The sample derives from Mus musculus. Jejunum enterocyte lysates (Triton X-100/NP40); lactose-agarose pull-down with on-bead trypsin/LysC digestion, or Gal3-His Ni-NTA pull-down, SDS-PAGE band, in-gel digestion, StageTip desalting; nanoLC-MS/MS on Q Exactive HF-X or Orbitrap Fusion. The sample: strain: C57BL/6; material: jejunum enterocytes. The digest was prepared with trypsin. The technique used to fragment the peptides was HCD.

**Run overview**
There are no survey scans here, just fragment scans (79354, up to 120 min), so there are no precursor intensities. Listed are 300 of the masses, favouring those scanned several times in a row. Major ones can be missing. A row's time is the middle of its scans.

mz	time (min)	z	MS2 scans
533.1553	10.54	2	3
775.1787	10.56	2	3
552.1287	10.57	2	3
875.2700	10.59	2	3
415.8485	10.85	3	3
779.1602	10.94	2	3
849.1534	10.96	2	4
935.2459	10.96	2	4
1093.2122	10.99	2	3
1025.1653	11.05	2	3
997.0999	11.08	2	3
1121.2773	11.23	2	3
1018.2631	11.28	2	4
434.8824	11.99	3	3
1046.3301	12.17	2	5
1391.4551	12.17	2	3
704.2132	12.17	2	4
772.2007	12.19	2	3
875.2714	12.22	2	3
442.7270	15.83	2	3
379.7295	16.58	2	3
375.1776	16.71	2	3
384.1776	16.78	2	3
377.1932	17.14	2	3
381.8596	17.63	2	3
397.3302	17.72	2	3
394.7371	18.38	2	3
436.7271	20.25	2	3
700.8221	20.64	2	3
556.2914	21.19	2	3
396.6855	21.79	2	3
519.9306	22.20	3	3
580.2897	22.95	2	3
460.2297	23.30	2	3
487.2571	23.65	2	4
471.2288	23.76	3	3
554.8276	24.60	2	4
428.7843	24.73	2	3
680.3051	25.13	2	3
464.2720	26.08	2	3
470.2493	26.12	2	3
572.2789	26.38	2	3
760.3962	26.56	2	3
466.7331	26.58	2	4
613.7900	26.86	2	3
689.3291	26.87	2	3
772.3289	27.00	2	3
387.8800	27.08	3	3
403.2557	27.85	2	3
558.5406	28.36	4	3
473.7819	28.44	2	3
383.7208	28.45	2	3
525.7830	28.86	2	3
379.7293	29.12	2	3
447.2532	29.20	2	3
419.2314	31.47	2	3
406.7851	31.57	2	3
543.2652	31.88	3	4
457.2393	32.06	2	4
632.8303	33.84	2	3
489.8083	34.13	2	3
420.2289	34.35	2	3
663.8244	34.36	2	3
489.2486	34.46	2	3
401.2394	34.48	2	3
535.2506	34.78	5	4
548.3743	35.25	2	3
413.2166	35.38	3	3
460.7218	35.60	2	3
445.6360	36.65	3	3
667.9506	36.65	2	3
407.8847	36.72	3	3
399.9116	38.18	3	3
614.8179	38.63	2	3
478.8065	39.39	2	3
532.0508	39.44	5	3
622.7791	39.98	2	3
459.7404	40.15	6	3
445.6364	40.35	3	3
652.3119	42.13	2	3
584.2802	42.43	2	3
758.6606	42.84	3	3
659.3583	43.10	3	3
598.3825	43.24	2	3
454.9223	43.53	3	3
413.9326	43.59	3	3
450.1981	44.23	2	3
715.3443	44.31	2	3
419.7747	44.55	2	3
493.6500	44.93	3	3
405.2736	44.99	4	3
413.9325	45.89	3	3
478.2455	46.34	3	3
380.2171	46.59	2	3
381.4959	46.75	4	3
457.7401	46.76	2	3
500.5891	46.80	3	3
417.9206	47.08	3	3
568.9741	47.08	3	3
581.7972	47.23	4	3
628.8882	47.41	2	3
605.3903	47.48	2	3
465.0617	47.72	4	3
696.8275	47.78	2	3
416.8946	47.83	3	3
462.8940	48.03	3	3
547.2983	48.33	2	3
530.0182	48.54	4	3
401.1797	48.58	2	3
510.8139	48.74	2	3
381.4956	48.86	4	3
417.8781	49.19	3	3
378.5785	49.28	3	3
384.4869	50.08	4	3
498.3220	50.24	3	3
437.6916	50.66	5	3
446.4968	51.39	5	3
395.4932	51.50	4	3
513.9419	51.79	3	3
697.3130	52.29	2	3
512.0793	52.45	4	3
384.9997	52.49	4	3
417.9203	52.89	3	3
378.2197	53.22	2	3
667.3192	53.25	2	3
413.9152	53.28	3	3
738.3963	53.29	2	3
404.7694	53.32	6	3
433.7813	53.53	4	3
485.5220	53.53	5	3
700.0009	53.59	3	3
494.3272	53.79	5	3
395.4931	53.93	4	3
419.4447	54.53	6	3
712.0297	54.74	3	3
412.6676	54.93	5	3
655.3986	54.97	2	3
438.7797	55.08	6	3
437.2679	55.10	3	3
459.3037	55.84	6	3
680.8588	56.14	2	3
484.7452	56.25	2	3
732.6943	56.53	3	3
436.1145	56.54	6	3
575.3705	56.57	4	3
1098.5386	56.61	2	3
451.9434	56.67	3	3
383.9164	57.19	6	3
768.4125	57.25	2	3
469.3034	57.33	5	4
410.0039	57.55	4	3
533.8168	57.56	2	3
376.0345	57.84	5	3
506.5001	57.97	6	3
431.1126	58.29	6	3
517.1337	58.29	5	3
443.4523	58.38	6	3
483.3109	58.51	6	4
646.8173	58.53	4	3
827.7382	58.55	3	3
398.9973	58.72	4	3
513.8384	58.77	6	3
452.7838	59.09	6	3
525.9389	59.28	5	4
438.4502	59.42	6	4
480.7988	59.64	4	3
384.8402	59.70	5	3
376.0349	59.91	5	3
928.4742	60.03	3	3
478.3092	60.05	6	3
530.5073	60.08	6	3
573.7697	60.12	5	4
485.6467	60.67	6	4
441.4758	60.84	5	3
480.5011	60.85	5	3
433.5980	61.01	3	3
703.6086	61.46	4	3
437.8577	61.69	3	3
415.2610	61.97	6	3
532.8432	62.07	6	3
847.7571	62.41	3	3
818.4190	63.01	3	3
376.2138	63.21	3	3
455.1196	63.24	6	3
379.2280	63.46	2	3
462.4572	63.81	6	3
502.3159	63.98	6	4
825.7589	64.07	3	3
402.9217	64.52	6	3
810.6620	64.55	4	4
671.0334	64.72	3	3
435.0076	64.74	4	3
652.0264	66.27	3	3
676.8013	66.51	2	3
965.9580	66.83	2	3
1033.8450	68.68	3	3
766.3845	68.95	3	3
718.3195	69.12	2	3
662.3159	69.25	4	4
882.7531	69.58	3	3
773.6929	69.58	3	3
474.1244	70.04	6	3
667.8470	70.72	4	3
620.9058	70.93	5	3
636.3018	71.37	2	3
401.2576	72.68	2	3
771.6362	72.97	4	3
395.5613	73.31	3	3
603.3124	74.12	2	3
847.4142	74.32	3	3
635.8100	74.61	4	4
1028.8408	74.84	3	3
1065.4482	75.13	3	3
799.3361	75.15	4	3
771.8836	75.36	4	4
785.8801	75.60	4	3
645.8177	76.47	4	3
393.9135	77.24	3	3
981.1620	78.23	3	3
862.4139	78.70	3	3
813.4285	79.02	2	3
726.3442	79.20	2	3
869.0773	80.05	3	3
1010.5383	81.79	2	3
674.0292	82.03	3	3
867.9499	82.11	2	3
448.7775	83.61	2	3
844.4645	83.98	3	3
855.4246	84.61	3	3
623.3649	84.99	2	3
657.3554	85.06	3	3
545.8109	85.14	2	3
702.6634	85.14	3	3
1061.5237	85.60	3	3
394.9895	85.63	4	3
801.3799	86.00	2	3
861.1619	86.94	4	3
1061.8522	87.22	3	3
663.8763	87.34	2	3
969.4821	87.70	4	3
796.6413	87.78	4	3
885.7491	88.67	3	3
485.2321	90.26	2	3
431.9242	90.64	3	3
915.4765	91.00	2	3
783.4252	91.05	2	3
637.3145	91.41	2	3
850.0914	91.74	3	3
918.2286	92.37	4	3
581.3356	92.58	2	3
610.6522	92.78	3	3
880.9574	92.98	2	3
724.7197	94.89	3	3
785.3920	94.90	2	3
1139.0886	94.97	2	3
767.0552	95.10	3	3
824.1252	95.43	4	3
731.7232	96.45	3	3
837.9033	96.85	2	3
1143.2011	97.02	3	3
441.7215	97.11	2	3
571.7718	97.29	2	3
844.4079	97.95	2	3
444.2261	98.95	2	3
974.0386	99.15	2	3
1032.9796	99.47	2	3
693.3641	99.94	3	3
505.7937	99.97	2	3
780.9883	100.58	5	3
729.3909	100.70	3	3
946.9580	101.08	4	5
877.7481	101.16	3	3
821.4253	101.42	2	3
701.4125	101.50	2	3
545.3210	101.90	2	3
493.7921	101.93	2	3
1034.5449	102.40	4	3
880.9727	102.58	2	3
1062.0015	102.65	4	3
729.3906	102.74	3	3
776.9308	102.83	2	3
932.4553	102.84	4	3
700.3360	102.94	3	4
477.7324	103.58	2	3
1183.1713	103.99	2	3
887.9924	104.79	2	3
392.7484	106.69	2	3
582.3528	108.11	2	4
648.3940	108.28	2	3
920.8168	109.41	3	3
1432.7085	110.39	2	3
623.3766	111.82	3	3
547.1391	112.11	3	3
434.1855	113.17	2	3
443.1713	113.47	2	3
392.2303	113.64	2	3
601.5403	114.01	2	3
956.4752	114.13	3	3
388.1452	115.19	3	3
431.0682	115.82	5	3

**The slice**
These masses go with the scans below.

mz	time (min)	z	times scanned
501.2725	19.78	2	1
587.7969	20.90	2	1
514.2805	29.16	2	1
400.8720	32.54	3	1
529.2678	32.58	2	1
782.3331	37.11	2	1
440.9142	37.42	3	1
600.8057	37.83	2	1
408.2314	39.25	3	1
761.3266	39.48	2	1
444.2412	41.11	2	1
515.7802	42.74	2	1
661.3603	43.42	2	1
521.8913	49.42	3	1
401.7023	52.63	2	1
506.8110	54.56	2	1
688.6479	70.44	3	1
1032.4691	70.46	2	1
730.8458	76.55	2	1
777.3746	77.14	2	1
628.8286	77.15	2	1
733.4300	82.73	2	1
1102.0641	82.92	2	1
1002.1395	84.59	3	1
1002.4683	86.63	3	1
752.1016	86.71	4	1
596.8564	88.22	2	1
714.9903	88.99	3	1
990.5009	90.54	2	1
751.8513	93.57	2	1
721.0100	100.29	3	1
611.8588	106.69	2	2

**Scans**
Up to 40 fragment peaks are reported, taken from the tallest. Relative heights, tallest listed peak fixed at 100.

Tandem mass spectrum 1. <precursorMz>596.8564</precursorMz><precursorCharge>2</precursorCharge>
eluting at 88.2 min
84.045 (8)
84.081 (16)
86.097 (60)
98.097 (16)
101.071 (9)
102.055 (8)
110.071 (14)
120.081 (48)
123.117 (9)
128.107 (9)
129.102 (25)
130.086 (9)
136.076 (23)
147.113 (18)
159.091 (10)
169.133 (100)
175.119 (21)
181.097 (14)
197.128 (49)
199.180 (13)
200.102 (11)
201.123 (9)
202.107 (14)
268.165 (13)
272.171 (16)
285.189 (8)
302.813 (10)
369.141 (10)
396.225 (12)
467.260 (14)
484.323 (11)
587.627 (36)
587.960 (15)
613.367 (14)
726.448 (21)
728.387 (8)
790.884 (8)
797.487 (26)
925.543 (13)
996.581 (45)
Best hit: [Delta:H(2)C(2)]-AVAQALEVIPR (85%); something else (15%)
Peak labels:
  84.045 immonium E-H2O
  86.097 immonium L/I
  101.071 immonium Q
  102.055 immonium E
  169.133 a2
  175.119 y1
  197.128 b2
  200.102 internal AQ
  268.165 b3
  272.171 y2
  396.225 b4
  467.260 b5
  484.323 y4
  613.367 y5
  726.448 y6
  797.487 y7
  925.543 y8
  996.581 y9

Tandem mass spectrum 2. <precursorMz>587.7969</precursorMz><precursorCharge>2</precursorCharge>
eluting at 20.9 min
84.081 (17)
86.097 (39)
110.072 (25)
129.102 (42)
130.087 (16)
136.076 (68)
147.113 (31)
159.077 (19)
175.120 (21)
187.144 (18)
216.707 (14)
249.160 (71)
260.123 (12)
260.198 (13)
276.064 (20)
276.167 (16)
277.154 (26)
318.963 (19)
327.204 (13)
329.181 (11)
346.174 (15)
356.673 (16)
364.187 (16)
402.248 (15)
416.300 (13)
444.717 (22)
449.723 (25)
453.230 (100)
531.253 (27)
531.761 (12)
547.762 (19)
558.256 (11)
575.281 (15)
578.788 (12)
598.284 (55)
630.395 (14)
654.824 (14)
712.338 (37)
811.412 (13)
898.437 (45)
Best hit: LYSVHQEGNK (99%)
Peak labels:
  84.081 immonium K-NH3
  86.097 immonium L/I
  110.072 immonium H
  129.102 y1-H2O
  130.087 y1-NH3
  136.076 immonium Y
  147.113 y1
  249.160 a2
  277.154 b2
  346.174 b3-H2O
  356.673 y6^2+
  364.187 b3
  449.723 y8^2+
  531.253 y9^2+
  558.256 y5-NH3
  575.281 y5
  578.788 prec-H2O^2+
  712.338 y6
  811.412 y7
  898.437 y8

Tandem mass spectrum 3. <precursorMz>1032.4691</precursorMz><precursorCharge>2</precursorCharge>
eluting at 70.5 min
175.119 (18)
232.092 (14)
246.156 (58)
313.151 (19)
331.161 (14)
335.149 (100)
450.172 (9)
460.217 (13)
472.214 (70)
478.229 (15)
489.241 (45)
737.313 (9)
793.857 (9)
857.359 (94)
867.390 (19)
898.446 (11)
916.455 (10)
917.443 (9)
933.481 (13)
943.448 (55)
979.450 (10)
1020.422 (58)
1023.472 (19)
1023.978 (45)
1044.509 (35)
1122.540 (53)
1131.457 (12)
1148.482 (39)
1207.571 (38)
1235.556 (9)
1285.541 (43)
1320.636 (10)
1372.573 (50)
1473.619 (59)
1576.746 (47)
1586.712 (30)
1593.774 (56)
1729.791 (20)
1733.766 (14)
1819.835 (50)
Best hit: SGSVFLTSHQYPFYDC[Carbamidomethyl]R (99%)
Peak labels:
  175.119 y1
  232.092 b3
  313.151 b4-H2O
  331.161 b4
  335.149 y2
  450.172 y3
  460.217 b5-H2O
  478.229 b5
  737.313 y11^2+
  793.857 y12^2+
  857.359 y6
  867.390 y13^2+
  898.446 b9-H2O
  916.455 b9
  1020.422 y7
  1044.509 b10
  1131.457 y8-NH3
  1148.482 y8
  1207.571 b11
  1285.541 y9
  1372.573 y10
  1473.619 y11
  1586.712 y12
  1729.791 b15
  1733.766 y13
Likely interfering peptide: RAEDGSVIDYELIDQDAR, charge 2, m/z 1033.00; its peaks: y2 246.156, b4 472.214, y4 489.241, b9 943.448, y9 1122.540, b11 1235.556, b14 1576.746, y14 1593.774, b16 1819.835

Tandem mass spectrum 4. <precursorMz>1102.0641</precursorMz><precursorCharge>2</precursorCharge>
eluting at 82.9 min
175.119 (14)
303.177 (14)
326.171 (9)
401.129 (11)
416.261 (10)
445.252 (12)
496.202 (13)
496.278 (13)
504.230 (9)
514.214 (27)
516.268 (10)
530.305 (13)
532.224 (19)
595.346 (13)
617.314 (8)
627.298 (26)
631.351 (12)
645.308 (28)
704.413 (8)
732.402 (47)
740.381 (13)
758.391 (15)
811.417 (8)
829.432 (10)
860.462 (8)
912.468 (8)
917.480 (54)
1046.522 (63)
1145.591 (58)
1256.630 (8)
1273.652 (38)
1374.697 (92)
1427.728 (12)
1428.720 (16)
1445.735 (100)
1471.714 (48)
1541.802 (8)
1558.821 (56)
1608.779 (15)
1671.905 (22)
Best hit: EDSSLLLATQVEGQTTNLQR (99%)
Peak labels:
  175.119 y1
  303.177 y2
  401.129 b4-H2O
  416.261 y3
  504.230 a5
  514.214 b5-H2O
  530.305 y4
  532.224 b5
  617.314 a6
  627.298 b6-H2O
  631.351 y5
  645.308 b6
  732.402 y6
  740.381 b7-H2O
  758.391 b7
  811.417 b8-H2O
  829.432 b8
  860.462 y7
  912.468 b9-H2O
  917.480 y8
  1046.522 y9
  1145.591 y10
  1256.630 y11-NH3
  1273.652 y11
  1374.697 y12
  1427.728 y13-H2O
  1428.720 y13-NH3
  1445.735 y13
  1471.714 b14
  1541.802 y14-NH3
  1558.821 y14
  1671.905 y15

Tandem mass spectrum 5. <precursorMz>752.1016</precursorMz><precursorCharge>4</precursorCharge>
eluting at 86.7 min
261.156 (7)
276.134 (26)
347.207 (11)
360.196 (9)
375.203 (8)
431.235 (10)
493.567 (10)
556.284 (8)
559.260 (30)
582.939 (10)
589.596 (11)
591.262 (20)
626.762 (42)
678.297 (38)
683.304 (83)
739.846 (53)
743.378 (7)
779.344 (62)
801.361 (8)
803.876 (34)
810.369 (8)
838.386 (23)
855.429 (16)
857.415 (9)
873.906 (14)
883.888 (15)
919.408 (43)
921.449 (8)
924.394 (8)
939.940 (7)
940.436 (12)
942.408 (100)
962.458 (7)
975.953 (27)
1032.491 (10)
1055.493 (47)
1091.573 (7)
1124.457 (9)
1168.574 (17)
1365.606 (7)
Best hit: HDDRLNEEN[Deamidated]GALLQC[Carbamidomethyl]ALLYTSC[Carbamidomethyl]AGQR (85%); HDDRLN[Deamidated]EENGALLQC[Carbamidomethyl]ALLYTSC[Carbamidomethyl]AGQR (10%)
The peaks do not settle the modification site.
Peak labels (first sequence):
  360.196 y3
  431.235 y4
  493.567 b13^3+
  589.596 b15^3+
  591.262 y5
  626.762 b11^2+
  678.297 y6
  683.304 b12^2+
  739.846 b13^2+
  779.344 y7
  803.876 b14^2+
  883.888 b15^2+
  919.408 b16^2+
  924.394 y8-H2O
  942.408 y8
  975.953 b17^2+
  1032.491 b18^2+
  1055.493 y9
  1124.457 b9
  1168.574 y10
  1365.606 b12

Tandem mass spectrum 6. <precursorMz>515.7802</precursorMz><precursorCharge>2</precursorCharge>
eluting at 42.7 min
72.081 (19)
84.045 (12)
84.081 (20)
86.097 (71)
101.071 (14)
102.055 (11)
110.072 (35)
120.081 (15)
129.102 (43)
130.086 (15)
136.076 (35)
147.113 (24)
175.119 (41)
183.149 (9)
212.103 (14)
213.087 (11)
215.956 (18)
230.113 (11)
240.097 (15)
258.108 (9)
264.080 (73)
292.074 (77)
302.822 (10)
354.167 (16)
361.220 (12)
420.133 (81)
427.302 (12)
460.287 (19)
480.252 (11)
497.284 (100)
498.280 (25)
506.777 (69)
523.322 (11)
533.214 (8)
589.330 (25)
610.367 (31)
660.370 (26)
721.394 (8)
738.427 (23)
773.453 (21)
Best hit: QELAEVVSR (99%)
Peak labels:
  72.081 immonium V
  84.045 immonium E-H2O
  86.097 immonium L/I
  101.071 a1
  102.055 immonium E
  175.119 y1
  230.113 a2
  240.097 b2-H2O
  258.108 b2
  354.167 b3-NH3
  361.220 y3
  460.287 y4
  506.777 prec-H2O^2+
  589.330 y5
  660.370 y6
  773.453 y7

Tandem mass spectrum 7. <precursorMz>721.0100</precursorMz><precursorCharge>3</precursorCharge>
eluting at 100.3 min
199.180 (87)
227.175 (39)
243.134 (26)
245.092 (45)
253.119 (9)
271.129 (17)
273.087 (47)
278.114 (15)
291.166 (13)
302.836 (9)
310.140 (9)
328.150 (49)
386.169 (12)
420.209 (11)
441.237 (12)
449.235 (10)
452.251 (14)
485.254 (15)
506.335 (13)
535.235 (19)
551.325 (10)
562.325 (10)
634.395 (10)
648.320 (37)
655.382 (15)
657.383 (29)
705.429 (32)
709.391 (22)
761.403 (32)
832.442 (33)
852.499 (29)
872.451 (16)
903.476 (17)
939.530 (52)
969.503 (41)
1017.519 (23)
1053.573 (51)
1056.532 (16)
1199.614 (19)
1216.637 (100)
Best hit: [Acetyl]-DLGLSESGEDVNAAILDESGK (85%); something else (15%)
Peak labels:
  243.134 a2
  253.119 b2-H2O
  271.129 b2
  291.166 y3
  310.140 b3-H2O
  328.150 b3
  420.209 y4
  441.237 b4
  535.235 y5
  648.320 y6
  761.403 y7
  832.442 y8
  903.476 y9
  1017.519 y10

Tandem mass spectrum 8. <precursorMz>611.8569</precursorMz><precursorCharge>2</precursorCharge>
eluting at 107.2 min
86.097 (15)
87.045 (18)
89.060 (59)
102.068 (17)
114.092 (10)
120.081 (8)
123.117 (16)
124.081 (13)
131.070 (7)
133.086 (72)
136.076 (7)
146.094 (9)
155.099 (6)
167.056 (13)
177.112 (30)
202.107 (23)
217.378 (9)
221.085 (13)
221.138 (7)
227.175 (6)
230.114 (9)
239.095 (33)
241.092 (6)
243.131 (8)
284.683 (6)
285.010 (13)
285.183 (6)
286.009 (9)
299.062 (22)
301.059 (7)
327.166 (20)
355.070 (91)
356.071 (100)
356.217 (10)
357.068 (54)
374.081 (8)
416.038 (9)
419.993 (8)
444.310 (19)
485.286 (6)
Best hit: none found

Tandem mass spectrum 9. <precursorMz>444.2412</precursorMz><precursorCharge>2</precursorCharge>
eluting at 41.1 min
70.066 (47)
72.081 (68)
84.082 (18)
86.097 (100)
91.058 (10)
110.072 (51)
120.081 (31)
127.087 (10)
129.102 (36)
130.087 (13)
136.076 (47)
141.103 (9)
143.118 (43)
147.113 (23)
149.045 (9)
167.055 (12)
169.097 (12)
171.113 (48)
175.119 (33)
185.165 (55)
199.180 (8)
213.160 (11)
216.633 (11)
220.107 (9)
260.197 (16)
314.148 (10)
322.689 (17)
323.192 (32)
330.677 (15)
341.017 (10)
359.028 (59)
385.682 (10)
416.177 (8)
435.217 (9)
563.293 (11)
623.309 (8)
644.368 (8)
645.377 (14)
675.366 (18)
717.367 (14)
Best hit: AVGPWTTR (99%)
Peak labels:
  70.066 immonium P
  72.081 immonium V
  143.118 a2
  171.113 b2
  175.119 y1
  330.677 y5^2+
  563.293 y4
  717.367 y6

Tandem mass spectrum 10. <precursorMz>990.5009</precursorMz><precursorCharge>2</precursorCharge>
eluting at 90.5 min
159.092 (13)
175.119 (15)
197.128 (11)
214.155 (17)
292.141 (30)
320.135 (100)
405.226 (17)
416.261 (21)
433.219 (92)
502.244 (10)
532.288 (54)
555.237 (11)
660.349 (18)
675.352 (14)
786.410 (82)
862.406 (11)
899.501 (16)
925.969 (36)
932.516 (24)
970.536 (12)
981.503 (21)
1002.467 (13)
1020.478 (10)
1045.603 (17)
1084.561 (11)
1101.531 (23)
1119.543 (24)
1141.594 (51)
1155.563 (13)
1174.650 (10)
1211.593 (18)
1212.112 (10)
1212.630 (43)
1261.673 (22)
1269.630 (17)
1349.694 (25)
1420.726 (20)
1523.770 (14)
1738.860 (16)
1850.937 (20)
Best hit: QISQDFSELSTQLTGVAR (90%)
Peak labels:
  175.119 y1
  214.155 a2
  555.237 b5-NH3
  932.516 y9
  981.503 prec-H2O^2+
  1045.603 y10
  1174.650 y11
  1261.673 y12
  1523.770 y14
  1738.860 y16

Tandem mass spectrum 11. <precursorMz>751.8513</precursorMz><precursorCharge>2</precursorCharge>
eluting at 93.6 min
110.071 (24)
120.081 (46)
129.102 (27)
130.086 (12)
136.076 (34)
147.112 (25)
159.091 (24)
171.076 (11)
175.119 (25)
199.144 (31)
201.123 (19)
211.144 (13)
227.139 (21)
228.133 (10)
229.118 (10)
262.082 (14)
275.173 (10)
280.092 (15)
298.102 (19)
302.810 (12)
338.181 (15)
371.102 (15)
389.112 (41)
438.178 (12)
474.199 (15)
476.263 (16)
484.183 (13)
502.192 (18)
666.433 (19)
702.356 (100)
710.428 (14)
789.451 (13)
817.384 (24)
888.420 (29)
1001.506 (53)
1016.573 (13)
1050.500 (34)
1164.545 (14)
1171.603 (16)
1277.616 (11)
Best hit: [Acetyl]-EC[Carbamidomethyl]GILADPEGPFR (85%); something else (15%)
Peak labels:
  120.081 immonium F
  175.119 y1
  371.102 b3-H2O
  389.112 b3
  474.199 a4
  476.263 y4
  484.183 b4-H2O
  502.192 b4
  702.356 y6
  817.384 y7
  888.420 y8
  1001.506 y9
  1171.603 y11

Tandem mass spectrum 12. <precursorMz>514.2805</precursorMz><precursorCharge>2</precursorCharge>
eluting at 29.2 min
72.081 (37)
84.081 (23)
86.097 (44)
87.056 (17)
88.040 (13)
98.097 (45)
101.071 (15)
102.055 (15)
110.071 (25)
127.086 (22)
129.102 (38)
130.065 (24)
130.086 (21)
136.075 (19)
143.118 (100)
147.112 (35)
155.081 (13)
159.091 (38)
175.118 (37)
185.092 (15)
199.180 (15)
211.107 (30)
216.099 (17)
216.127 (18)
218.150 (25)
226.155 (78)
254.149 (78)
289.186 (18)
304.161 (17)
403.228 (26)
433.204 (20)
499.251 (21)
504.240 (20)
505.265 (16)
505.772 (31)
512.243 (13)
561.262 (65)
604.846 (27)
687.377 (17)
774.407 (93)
Best hit: [Delta:H(2)C(2)]-VQSGNINAAK (90%)
Peak labels:
  72.081 immonium V
  84.081 immonium K-NH3
  86.097 immonium L/I
  87.056 immonium N
  98.097 a1
  101.071 immonium Q
  129.102 y1-H2O
  130.086 y1-NH3
  147.112 y1
  216.099 internal QS
  218.150 y2
  226.155 a2
  254.149 b2
  289.186 y3
  403.228 y4
  512.243 b5
  687.377 y7
  774.407 y8

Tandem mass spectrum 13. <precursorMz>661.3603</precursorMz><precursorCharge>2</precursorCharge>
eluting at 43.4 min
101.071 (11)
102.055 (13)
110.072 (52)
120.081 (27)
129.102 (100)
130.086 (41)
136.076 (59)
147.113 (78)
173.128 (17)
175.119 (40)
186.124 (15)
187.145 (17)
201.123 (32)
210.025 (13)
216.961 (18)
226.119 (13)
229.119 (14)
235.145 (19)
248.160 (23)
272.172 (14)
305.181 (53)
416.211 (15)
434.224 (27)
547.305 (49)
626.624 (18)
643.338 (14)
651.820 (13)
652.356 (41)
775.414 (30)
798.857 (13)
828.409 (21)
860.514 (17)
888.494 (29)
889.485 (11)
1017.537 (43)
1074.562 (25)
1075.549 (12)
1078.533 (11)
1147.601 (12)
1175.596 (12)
Best hit: LN[Deamidated]RLNYIEGTK (95%)
Peak labels:
  102.055 immonium E
  129.102 y1-H2O
  130.086 y1-NH3
  136.076 immonium Y
  147.113 y1
  201.123 a2
  229.119 b2
  248.160 y2
  305.181 y3
  416.211 y4-H2O
  434.224 y4
  547.305 y5
  652.356 prec-H2O^2+
  775.414 b6
  888.494 b7
  1017.537 b8
  1074.562 b9
  1175.596 b10

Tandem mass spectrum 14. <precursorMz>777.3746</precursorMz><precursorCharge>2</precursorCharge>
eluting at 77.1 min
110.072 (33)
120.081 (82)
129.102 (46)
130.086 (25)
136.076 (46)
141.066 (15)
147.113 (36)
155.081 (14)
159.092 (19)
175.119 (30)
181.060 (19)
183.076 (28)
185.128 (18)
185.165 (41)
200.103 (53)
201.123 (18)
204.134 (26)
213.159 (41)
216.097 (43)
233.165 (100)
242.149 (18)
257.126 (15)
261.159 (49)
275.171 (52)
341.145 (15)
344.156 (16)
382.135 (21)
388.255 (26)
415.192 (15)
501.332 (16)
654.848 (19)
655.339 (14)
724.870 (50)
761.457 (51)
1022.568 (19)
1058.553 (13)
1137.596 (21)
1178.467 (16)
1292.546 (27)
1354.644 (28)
Best hit: AQGC[Carbamidomethyl]DGGFPYLIAGK (99%)
Peak labels:
  120.081 immonium F
  129.102 y1-H2O
  130.086 y1-NH3
  136.076 immonium Y
  147.113 y1
  183.076 b2-NH3
  185.128 internal IA
  200.103 b2
  204.134 y2
  242.149 internal IAG
  257.126 b3
  275.171 y3
  388.255 y4
  761.457 y7
  1022.568 y10
  1137.596 y11
  1354.644 y13

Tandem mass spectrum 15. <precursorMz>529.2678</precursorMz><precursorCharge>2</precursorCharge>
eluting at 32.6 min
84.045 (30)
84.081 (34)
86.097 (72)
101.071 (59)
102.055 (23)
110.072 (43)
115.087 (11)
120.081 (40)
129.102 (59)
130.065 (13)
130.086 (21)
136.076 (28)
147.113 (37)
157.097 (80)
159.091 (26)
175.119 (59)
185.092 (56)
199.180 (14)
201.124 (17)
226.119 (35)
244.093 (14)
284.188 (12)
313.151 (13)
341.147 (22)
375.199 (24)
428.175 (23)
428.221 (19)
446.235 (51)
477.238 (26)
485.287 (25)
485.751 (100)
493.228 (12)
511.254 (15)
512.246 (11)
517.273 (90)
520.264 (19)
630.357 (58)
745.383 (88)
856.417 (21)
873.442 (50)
Best hit: SPQDLAAAER (99%)
Peak labels:
  84.045 immonium E-H2O
  86.097 immonium L/I
  101.071 immonium Q
  102.055 immonium E
  157.097 a2
  175.119 y1
  185.092 b2
  226.119 internal PQ
  244.093 internal QD
  313.151 b3
  341.147 internal PQD
  375.199 y3
  428.175 b4
  428.221 y4-H2O
  446.235 y4
  477.238 y9-NH3^2+
  485.751 y9^2+
  517.273 y5
  520.264 prec-H2O^2+
  630.357 y6
  745.383 y7
  856.417 y8-NH3
  873.442 y8

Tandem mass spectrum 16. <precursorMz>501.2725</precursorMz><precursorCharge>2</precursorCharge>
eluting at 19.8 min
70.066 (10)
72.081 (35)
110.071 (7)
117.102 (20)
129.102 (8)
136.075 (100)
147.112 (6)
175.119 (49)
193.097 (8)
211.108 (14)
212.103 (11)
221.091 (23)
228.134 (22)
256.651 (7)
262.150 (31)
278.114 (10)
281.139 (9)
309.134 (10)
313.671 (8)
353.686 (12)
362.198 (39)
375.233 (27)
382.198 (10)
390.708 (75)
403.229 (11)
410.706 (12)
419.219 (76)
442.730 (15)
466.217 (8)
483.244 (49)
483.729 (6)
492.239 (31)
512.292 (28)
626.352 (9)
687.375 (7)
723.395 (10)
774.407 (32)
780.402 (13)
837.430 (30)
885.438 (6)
Against scan 12, the neutral mass is about 26.02 Da lighter. The peaks in common include scan 12's y1, y4, y7 and y8. Moved by the same mass: that scan's b2 to 228.134.
Best hit: VQSGNINAAK (90%)
Peak labels:
  72.081 immonium V
  129.102 y1-H2O
  147.112 y1
  211.108 b2-NH3
  228.134 b2
  403.229 y4
  442.730 y9-H2O^2+
  687.375 y7
  774.407 y8
  885.438 y9-NH3
Likely interfering peptide: YGGPNHISR, charge 2, m/z 500.75; its peaks: y1 175.119, b2 221.091, y2 262.150, b3 278.114, y3 375.233, y4 512.292, y8 837.430

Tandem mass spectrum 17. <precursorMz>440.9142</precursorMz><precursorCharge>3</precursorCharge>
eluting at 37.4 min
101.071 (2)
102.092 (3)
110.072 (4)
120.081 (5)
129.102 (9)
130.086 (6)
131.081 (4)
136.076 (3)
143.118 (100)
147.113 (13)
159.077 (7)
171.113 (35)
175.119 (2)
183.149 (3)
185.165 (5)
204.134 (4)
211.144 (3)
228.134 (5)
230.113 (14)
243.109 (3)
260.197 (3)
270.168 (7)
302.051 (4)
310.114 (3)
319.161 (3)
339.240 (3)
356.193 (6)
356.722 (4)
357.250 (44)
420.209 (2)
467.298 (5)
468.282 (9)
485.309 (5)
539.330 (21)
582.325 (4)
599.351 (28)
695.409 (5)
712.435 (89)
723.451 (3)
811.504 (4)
Best hit: LNRLNYIEGTK (60%); something else (40%)
Peak labels:
  129.102 y1-H2O
  130.086 y1-NH3
  136.076 immonium Y
  147.113 y1
  228.134 b2

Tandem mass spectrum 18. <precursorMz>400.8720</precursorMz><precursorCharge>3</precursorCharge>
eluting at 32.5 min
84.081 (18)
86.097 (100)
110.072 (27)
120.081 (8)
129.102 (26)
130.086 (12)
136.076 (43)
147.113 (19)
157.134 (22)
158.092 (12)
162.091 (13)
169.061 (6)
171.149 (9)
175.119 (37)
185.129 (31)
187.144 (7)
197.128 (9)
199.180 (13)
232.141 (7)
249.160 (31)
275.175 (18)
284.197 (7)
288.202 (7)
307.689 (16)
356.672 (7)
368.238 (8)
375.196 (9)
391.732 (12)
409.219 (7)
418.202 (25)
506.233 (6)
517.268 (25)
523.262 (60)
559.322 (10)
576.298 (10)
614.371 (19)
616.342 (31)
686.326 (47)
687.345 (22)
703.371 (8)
Best hit: [Delta:H(2)C(2)]-LYSVHQEGNK (35%); something else (65%)
Peak labels:
  84.081 immonium K-NH3
  86.097 immonium L/I
  110.072 immonium H
  129.102 y1-H2O
  130.086 y1-NH3
  136.076 immonium Y
  147.113 y1
  275.175 a2
  356.672 y6^2+

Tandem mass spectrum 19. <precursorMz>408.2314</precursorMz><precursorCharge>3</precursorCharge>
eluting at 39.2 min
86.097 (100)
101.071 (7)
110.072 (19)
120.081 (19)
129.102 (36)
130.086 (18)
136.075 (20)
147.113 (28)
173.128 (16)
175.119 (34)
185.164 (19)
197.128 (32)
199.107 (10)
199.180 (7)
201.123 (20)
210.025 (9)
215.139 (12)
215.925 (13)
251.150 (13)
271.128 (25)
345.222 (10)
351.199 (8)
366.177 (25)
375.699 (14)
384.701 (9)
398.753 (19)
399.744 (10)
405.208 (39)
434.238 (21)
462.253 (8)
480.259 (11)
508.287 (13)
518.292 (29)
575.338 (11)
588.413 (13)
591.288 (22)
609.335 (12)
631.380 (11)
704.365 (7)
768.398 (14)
Best hit: ELLVENHQLK (90%)
Peak labels:
  86.097 immonium L/I
  101.071 immonium Q
  110.072 immonium H
  129.102 y1-H2O
  130.086 y1-NH3
  147.113 y1
  215.139 a2
  375.699 y6-H2O^2+
  384.701 y6^2+
  434.238 y7^2+
  508.287 y4-NH3
  768.398 y6

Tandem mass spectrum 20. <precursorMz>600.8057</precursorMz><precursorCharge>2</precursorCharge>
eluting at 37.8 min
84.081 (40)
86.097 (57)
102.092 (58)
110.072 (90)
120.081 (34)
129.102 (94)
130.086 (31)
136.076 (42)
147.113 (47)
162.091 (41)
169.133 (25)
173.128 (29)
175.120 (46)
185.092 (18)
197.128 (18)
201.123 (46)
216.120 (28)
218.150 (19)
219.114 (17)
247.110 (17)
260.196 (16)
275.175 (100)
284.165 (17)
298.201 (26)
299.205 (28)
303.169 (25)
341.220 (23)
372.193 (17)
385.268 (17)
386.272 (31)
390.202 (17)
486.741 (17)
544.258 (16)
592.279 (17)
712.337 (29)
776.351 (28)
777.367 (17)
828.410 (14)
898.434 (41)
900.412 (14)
Best hit: no confident match

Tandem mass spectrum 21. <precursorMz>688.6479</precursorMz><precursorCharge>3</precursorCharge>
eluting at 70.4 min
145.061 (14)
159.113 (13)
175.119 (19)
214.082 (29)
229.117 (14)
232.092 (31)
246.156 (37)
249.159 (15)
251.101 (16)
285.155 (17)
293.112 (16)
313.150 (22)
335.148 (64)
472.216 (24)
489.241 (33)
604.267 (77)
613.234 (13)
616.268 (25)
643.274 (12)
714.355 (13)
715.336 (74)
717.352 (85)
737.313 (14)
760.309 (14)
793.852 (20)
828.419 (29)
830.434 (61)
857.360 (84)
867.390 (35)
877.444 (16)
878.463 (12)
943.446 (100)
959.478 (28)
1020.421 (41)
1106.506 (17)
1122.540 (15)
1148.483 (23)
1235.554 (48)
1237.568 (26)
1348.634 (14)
Same neutral mass as scan 3, in a different charge state and at about the same time. The peaks in common include that scan's y1, y2, y6, y7, y8, y11^2+, y12^2+ and y13^2+.
Best hit: SGSVFLTSHQYPFYDC[Carbamidomethyl]R (99%)
Peak labels:
  145.061 b2
  175.119 y1
  214.082 b3-H2O
  232.092 b3
  313.150 b4-H2O
  335.148 y2
  613.234 y4
  643.274 y9^2+
  717.352 b13-H2O^2+
  737.313 y11^2+
  760.309 y5
  793.852 y12^2+
  857.360 y6
  867.390 y13^2+
  1020.421 y7
  1148.483 y8
Likely interfering peptide: RAEDGSVIDYELIDQDAR, charge 3, m/z 689.00; its peaks: y2 246.156, b4 472.216, y4 489.241, y5 604.267, b6 616.268, b7 715.336, b8 828.419, y7 830.434, b9 943.446, y8 959.478, b10 1106.506, y9 1122.540, b11 1235.554, y10 1237.568, b12 1348.634

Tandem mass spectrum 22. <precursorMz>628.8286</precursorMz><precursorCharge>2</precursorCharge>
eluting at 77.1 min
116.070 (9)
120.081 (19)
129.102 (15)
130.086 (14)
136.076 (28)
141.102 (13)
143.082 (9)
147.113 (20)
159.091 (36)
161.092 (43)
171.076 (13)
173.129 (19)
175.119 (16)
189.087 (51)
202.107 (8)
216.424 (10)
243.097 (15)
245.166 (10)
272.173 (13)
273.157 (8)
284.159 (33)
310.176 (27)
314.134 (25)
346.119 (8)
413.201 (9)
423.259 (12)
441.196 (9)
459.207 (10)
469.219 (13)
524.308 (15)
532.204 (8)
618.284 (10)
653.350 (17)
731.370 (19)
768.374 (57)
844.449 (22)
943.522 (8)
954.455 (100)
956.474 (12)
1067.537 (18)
Best hit: [Acetyl]-EAAVLLQAEDR (90%)
Peak labels:
  175.119 y1
  243.097 b2
  314.134 b3
  413.201 b4
  618.284 y5
  731.370 y6
  844.449 y7
  943.522 y8

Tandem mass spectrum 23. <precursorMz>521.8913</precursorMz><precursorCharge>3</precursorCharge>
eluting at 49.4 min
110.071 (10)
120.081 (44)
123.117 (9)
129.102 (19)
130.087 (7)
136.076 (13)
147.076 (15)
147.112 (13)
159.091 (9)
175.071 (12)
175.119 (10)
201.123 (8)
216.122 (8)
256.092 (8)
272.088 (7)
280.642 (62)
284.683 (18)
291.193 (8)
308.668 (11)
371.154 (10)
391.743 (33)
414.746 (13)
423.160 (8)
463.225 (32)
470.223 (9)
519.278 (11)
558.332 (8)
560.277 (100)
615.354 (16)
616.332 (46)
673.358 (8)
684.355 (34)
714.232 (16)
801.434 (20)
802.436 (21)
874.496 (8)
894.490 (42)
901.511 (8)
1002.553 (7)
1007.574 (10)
Best hit: [Acetyl]-ENHMC[Carbamidomethyl]FSPGSEVK (35%); something else (65%)
Peak labels:
  110.071 immonium H
  120.081 immonium F
  129.102 y1-H2O
  130.087 y1-NH3
  147.112 y1
  308.668 y6^2+
  371.154 internal PGSE
  423.160 b3
  470.223 internal PGSEV
  519.278 y5
  616.332 y6
  714.232 b5

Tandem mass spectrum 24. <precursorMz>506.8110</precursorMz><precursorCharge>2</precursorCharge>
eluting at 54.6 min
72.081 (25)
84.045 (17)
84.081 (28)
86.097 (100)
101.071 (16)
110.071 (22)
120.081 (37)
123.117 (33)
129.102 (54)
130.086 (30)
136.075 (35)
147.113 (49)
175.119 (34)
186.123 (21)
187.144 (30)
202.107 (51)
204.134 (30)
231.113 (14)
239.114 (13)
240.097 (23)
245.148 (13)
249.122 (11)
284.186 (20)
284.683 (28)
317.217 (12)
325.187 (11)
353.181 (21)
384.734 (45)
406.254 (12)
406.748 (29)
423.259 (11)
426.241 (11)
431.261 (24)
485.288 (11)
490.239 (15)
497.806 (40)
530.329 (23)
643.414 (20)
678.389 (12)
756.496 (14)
Best hit: QQILVNIGK (99%)
Peak labels:
  72.081 immonium V
  84.045 immonium Q-NH3
  84.081 immonium K-NH3
  86.097 immonium L/I
  101.071 a1
  129.102 y1-H2O
  130.086 y1-NH3
  147.113 y1
  186.123 y2-H2O
  204.134 y2
  239.114 b2-H2O
  240.097 b2-NH3
  317.217 y3
  353.181 b3-NH3
  431.261 y4
  497.806 prec-H2O^2+
  530.329 y5
  643.414 y6
  678.389 b6-H2O
  756.496 y7

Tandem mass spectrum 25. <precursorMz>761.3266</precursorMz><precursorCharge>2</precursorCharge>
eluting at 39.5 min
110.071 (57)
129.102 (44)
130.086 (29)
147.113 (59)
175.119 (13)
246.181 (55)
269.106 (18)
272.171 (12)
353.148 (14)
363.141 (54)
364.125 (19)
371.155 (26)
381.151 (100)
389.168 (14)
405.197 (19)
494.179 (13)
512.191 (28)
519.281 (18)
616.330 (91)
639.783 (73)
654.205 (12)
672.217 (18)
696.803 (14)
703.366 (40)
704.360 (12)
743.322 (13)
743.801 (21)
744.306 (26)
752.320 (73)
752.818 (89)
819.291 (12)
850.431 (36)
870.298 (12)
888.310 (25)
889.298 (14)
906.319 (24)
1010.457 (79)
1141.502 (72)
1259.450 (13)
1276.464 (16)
Best hit: ENHMC[Carbamidomethyl]FSPGSEVK (99%)
Peak labels:
  110.071 immonium H
  129.102 y1-H2O
  130.086 y1-NH3
  147.113 y1
  246.181 y2
  269.106 internal HM
  363.141 b3-H2O
  364.125 b3-NH3
  371.155 internal PGSE
  381.151 b3
  494.179 b4-H2O
  512.191 b4
  519.281 y5
  616.330 y6
  639.783 y11^2+
  654.205 b5-H2O
  672.217 b5
  696.803 y12^2+
  703.366 y7
  752.320 prec-H2O^2+
  752.818 prec-NH3^2+
  819.291 b6
  850.431 y8
  888.310 b7-H2O
  889.298 b7-NH3
  906.319 b7
  1010.457 y9
  1141.502 y10
  1259.450 b11-NH3
  1276.464 b11

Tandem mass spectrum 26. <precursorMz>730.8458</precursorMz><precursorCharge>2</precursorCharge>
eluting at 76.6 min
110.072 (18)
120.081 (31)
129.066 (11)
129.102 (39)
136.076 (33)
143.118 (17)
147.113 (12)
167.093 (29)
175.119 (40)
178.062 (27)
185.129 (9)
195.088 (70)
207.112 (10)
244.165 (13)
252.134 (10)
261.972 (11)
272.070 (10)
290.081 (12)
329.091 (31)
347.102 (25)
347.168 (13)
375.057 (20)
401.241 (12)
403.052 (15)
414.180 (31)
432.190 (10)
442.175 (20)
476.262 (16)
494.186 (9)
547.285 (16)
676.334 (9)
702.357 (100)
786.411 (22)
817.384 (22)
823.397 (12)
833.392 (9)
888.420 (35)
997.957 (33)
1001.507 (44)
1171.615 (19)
Relative to scan 11, this peptide measures about 42.01 Da lighter. Shared peaks include scan 11's y1, y4, y6, y7, y8, y9 and y11. Shifted by that mass: scan 11's b3 to 347.102.
Best hit: EC[Carbamidomethyl]GILADPEGPFR (99%)
Peak labels:
  120.081 immonium F
  175.119 y1
  185.129 internal LA
  272.070 b2-H2O
  290.081 b2
  329.091 b3-H2O
  347.102 b3
  442.175 b4-H2O
  476.262 y4
  702.357 y6
  817.384 y7
  888.420 y8
  1001.507 y9
  1171.615 y11

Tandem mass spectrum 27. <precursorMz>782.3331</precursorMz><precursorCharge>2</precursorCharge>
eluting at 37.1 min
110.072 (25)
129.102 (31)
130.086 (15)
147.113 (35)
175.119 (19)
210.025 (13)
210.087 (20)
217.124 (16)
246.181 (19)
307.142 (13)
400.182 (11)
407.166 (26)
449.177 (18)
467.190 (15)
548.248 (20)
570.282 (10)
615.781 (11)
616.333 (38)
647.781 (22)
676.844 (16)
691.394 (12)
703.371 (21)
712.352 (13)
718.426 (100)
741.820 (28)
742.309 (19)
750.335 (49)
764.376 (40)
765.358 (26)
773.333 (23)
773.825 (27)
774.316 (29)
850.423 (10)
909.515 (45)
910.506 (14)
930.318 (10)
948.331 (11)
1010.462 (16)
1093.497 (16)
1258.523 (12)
Against scan 25, this peptide measures about 42.01 Da heavier. Recurring here: scan 25's y1, y2, y6, y7, y8 and y9. Moved by the same mass: scan 25's b7 to 948.331.
Best hit: [Delta:H(2)C(2)]-ENHM[Oxidation]C[Carbamidomethyl]FSPGSEVK (75%); something else (25%)
Peak labels:
  110.072 immonium H
  129.102 y1-H2O
  130.086 y1-NH3
  147.113 y1
  246.181 y2
  407.166 b3
  615.781 y11-CH4SO^2+
  616.333 y6
  647.781 y11^2+
  703.371 y7
  750.335 prec-CH4SO^2+
  773.333 prec-H2O^2+
  773.825 prec-NH3^2+
  850.423 y8
  930.318 b7-H2O
  948.331 b7
  1010.462 y9
  1093.497 y10-CH4SO

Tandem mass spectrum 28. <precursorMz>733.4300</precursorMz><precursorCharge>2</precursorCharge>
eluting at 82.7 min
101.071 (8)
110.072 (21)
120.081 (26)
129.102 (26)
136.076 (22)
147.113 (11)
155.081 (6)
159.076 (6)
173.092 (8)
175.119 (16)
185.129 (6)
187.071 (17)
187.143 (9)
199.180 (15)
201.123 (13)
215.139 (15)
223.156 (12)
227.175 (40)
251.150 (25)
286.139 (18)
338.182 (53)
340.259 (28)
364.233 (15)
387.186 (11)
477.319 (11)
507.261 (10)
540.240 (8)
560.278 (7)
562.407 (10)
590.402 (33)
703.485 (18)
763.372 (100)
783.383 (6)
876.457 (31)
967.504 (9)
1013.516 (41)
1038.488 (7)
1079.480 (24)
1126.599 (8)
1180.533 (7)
Best hit: LLLIHLPGGVDYR (99%)
Peak labels:
  110.072 immonium H
  136.076 immonium Y
  155.081 internal PG
  175.119 y1
  199.180 a2
  223.156 internal IH-CO
  227.175 b2
  251.150 internal IH
  338.182 y2
  340.259 b3
  364.233 internal LIH
  477.319 internal LLIH
  507.261 y9^2+
  562.407 a5
  590.402 b5
  703.485 b6
  763.372 y7
  876.457 y8
  1013.516 y9
  1126.599 y10

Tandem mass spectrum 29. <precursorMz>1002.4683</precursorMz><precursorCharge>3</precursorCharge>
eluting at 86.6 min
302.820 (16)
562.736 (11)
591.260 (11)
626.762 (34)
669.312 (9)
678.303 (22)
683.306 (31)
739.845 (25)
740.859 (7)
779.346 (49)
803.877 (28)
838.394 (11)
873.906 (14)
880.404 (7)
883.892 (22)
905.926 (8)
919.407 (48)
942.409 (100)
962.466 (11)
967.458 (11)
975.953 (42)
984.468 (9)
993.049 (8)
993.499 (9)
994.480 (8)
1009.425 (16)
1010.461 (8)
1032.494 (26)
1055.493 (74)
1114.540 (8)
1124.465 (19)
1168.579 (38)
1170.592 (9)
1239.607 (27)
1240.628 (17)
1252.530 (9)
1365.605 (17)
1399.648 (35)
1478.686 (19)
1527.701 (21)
The same neutral mass as scan 5, at another charge and at about the same time. Shared peaks include that scan's b17^2+, b18^2+, y5, y6, y7, y8, y9 and y10.
Best hit: HDDRLNEEN[Deamidated]GALLQC[Carbamidomethyl]ALLYTSC[Carbamidomethyl]AGQR (98%)
Peak labels:
  562.736 b9^2+
  591.260 y5
  626.762 b11^2+
  678.303 y6
  683.306 b12^2+
  739.845 b13^2+
  779.346 y7
  803.877 b14^2+
  883.892 b15^2+
  919.407 b16^2+
  942.409 y8
  975.953 b17^2+
  1009.425 b8
  1032.494 b18^2+
  1055.493 y9
  1124.465 b9
  1168.579 y10
  1239.607 y11
  1252.530 b11
  1365.605 b12
  1399.648 y12
  1478.686 b13
  1527.701 y13

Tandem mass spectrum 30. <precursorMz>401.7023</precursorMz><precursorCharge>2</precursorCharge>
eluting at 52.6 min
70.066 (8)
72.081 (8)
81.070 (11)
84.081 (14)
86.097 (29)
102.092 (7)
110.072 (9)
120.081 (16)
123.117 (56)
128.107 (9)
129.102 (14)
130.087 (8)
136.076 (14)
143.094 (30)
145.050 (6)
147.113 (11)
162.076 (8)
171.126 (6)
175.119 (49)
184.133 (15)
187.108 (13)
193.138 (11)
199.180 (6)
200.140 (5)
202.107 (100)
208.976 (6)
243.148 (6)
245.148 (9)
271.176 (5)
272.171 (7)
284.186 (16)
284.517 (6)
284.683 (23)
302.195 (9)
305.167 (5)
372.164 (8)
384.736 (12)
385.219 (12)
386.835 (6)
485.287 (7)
Best hit: unidentified

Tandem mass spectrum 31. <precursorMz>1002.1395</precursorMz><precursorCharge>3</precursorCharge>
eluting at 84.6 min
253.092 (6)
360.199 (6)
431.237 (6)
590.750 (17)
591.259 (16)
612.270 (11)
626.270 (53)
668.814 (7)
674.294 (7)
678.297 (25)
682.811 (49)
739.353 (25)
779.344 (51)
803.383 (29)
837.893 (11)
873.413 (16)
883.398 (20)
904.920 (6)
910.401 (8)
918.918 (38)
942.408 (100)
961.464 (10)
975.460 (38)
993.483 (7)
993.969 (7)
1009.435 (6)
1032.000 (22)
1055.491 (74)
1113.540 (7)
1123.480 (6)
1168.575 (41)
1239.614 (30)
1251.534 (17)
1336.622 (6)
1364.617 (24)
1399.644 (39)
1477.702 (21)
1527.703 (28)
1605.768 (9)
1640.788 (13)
Relative to scan 5, this peptide measures about 0.98 Da lighter. The peaks in common include scan 5's y3, y4, y6, y7, y8, y9 and y10. Shifted by that mass, divided by the ion's charge: that scan's b9 to 1123.480, b11^2+ to 626.270, b12 to 1364.617, b12^2+ to 682.811, b13^2+ to 739.353.
Best hit: HDDRLNEENGALLQC[Carbamidomethyl]ALLYTSC[Carbamidomethyl]AGQR (99%)
Peak labels:
  253.092 b2
  360.199 y3
  431.237 y4
  590.750 b10^2+
  626.270 b11^2+
  674.294 b12-NH3^2+
  678.297 y6
  682.811 b12^2+
  739.353 b13^2+
  779.344 y7
  803.383 b14^2+
  883.398 b15^2+
  910.401 b16-NH3^2+
  918.918 b16^2+
  942.408 y8
  975.460 b17^2+
  1009.435 b8
  1032.000 b18^2+
  1055.491 y9
  1113.540 b19^2+
  1123.480 b9
  1168.575 y10
  1239.614 y11
  1251.534 b11
  1336.622 a12
  1364.617 b12
  1399.644 y12
  1477.702 b13
  1527.703 y13
  1605.768 b14
  1640.788 y14

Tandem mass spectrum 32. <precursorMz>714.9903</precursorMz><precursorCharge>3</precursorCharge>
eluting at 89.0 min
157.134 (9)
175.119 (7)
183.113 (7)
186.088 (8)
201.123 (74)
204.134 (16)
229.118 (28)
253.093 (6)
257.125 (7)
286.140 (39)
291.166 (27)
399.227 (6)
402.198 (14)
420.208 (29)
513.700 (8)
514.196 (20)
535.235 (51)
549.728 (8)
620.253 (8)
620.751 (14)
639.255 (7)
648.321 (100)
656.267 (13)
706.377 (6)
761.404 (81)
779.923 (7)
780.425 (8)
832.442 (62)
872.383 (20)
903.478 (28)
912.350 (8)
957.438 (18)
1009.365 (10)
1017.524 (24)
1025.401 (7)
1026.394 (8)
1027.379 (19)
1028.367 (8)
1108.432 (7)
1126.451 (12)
Against scan 7, this peptide measures about 18.06 Da lighter. Shared peaks include scan 7's y3, y4, y5, y6, y7, y8, y9 and y10.
Best hit: DLGLSESGEDVNAAILDESGK plus an aluminium ion in place of three protons (+23.958 Da), site not determined (90%)
Peak labels:
  186.088 internal NA
  201.123 a2
  204.134 y2
  229.118 b2
  257.125 internal NAA
  286.140 b3
  291.166 y3
  399.227 b4
  402.198 y4-H2O
  420.208 y4
  535.235 y5
  639.255 b6
  648.321 y6
  761.404 y7
  832.442 y8
  903.478 y9
  912.350 b9
  1009.365 b10-H2O
  1017.524 y10
  1027.379 b10
  1108.432 b11-H2O
  1126.451 b11

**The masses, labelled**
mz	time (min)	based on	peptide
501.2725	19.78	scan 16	VQSGNINAAK
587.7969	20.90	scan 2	LYSVHQEGNK
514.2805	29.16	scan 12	[Delta:H(2)C(2)]-VQSGNINAAK
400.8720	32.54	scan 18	[Delta:H(2)C(2)]-LYSVHQEGNK (only a guess)
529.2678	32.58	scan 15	SPQDLAAAER
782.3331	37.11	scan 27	[Delta:H(2)C(2)]-ENHM[Oxidation]C[Carbamidomethyl]FSPGSEVK (uncertain)
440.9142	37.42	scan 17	LNRLNYIEGTK (uncertain)
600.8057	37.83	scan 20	not assigned
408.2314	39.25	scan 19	ELLVENHQLK
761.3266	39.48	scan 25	ENHMC[Carbamidomethyl]FSPGSEVK
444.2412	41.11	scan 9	AVGPWTTR
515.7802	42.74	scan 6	QELAEVVSR
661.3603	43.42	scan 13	LN[Deamidated]RLNYIEGTK
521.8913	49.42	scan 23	[Acetyl]-ENHMC[Carbamidomethyl]FSPGSEVK (only a guess)
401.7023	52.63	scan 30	not assigned
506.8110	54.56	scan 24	QQILVNIGK
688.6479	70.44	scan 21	SGSVFLTSHQYPFYDC[Carbamidomethyl]R
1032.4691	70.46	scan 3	SGSVFLTSHQYPFYDC[Carbamidomethyl]R
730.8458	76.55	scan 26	EC[Carbamidomethyl]GILADPEGPFR
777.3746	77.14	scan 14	AQGC[Carbamidomethyl]DGGFPYLIAGK
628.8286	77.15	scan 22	[Acetyl]-EAAVLLQAEDR
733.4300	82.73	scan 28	LLLIHLPGGVDYR
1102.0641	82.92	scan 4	EDSSLLLATQVEGQTTNLQR
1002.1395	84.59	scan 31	HDDRLNEENGALLQC[Carbamidomethyl]ALLYTSC[Carbamidomethyl]AGQR
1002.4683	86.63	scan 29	HDDRLNEEN[Deamidated]GALLQC[Carbamidomethyl]ALLYTSC[Carbamidomethyl]AGQR
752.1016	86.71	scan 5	HDDRLNEEN[Deamidated]GALLQC[Carbamidomethyl]ALLYTSC[Carbamidomethyl]AGQR (site uncertain)
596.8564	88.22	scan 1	[Delta:H(2)C(2)]-AVAQALEVIPR
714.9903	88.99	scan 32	DLGLSESGEDVNAAILDESGK with an aluminium ion in place of three protons (+23.958 Da); the site is not settled
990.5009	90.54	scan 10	QISQDFSELSTQLTGVAR
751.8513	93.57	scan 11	[Acetyl]-EC[Carbamidomethyl]GILADPEGPFR
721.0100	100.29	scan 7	[Acetyl]-DLGLSESGEDVNAAILDESGK
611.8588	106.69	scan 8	not assigned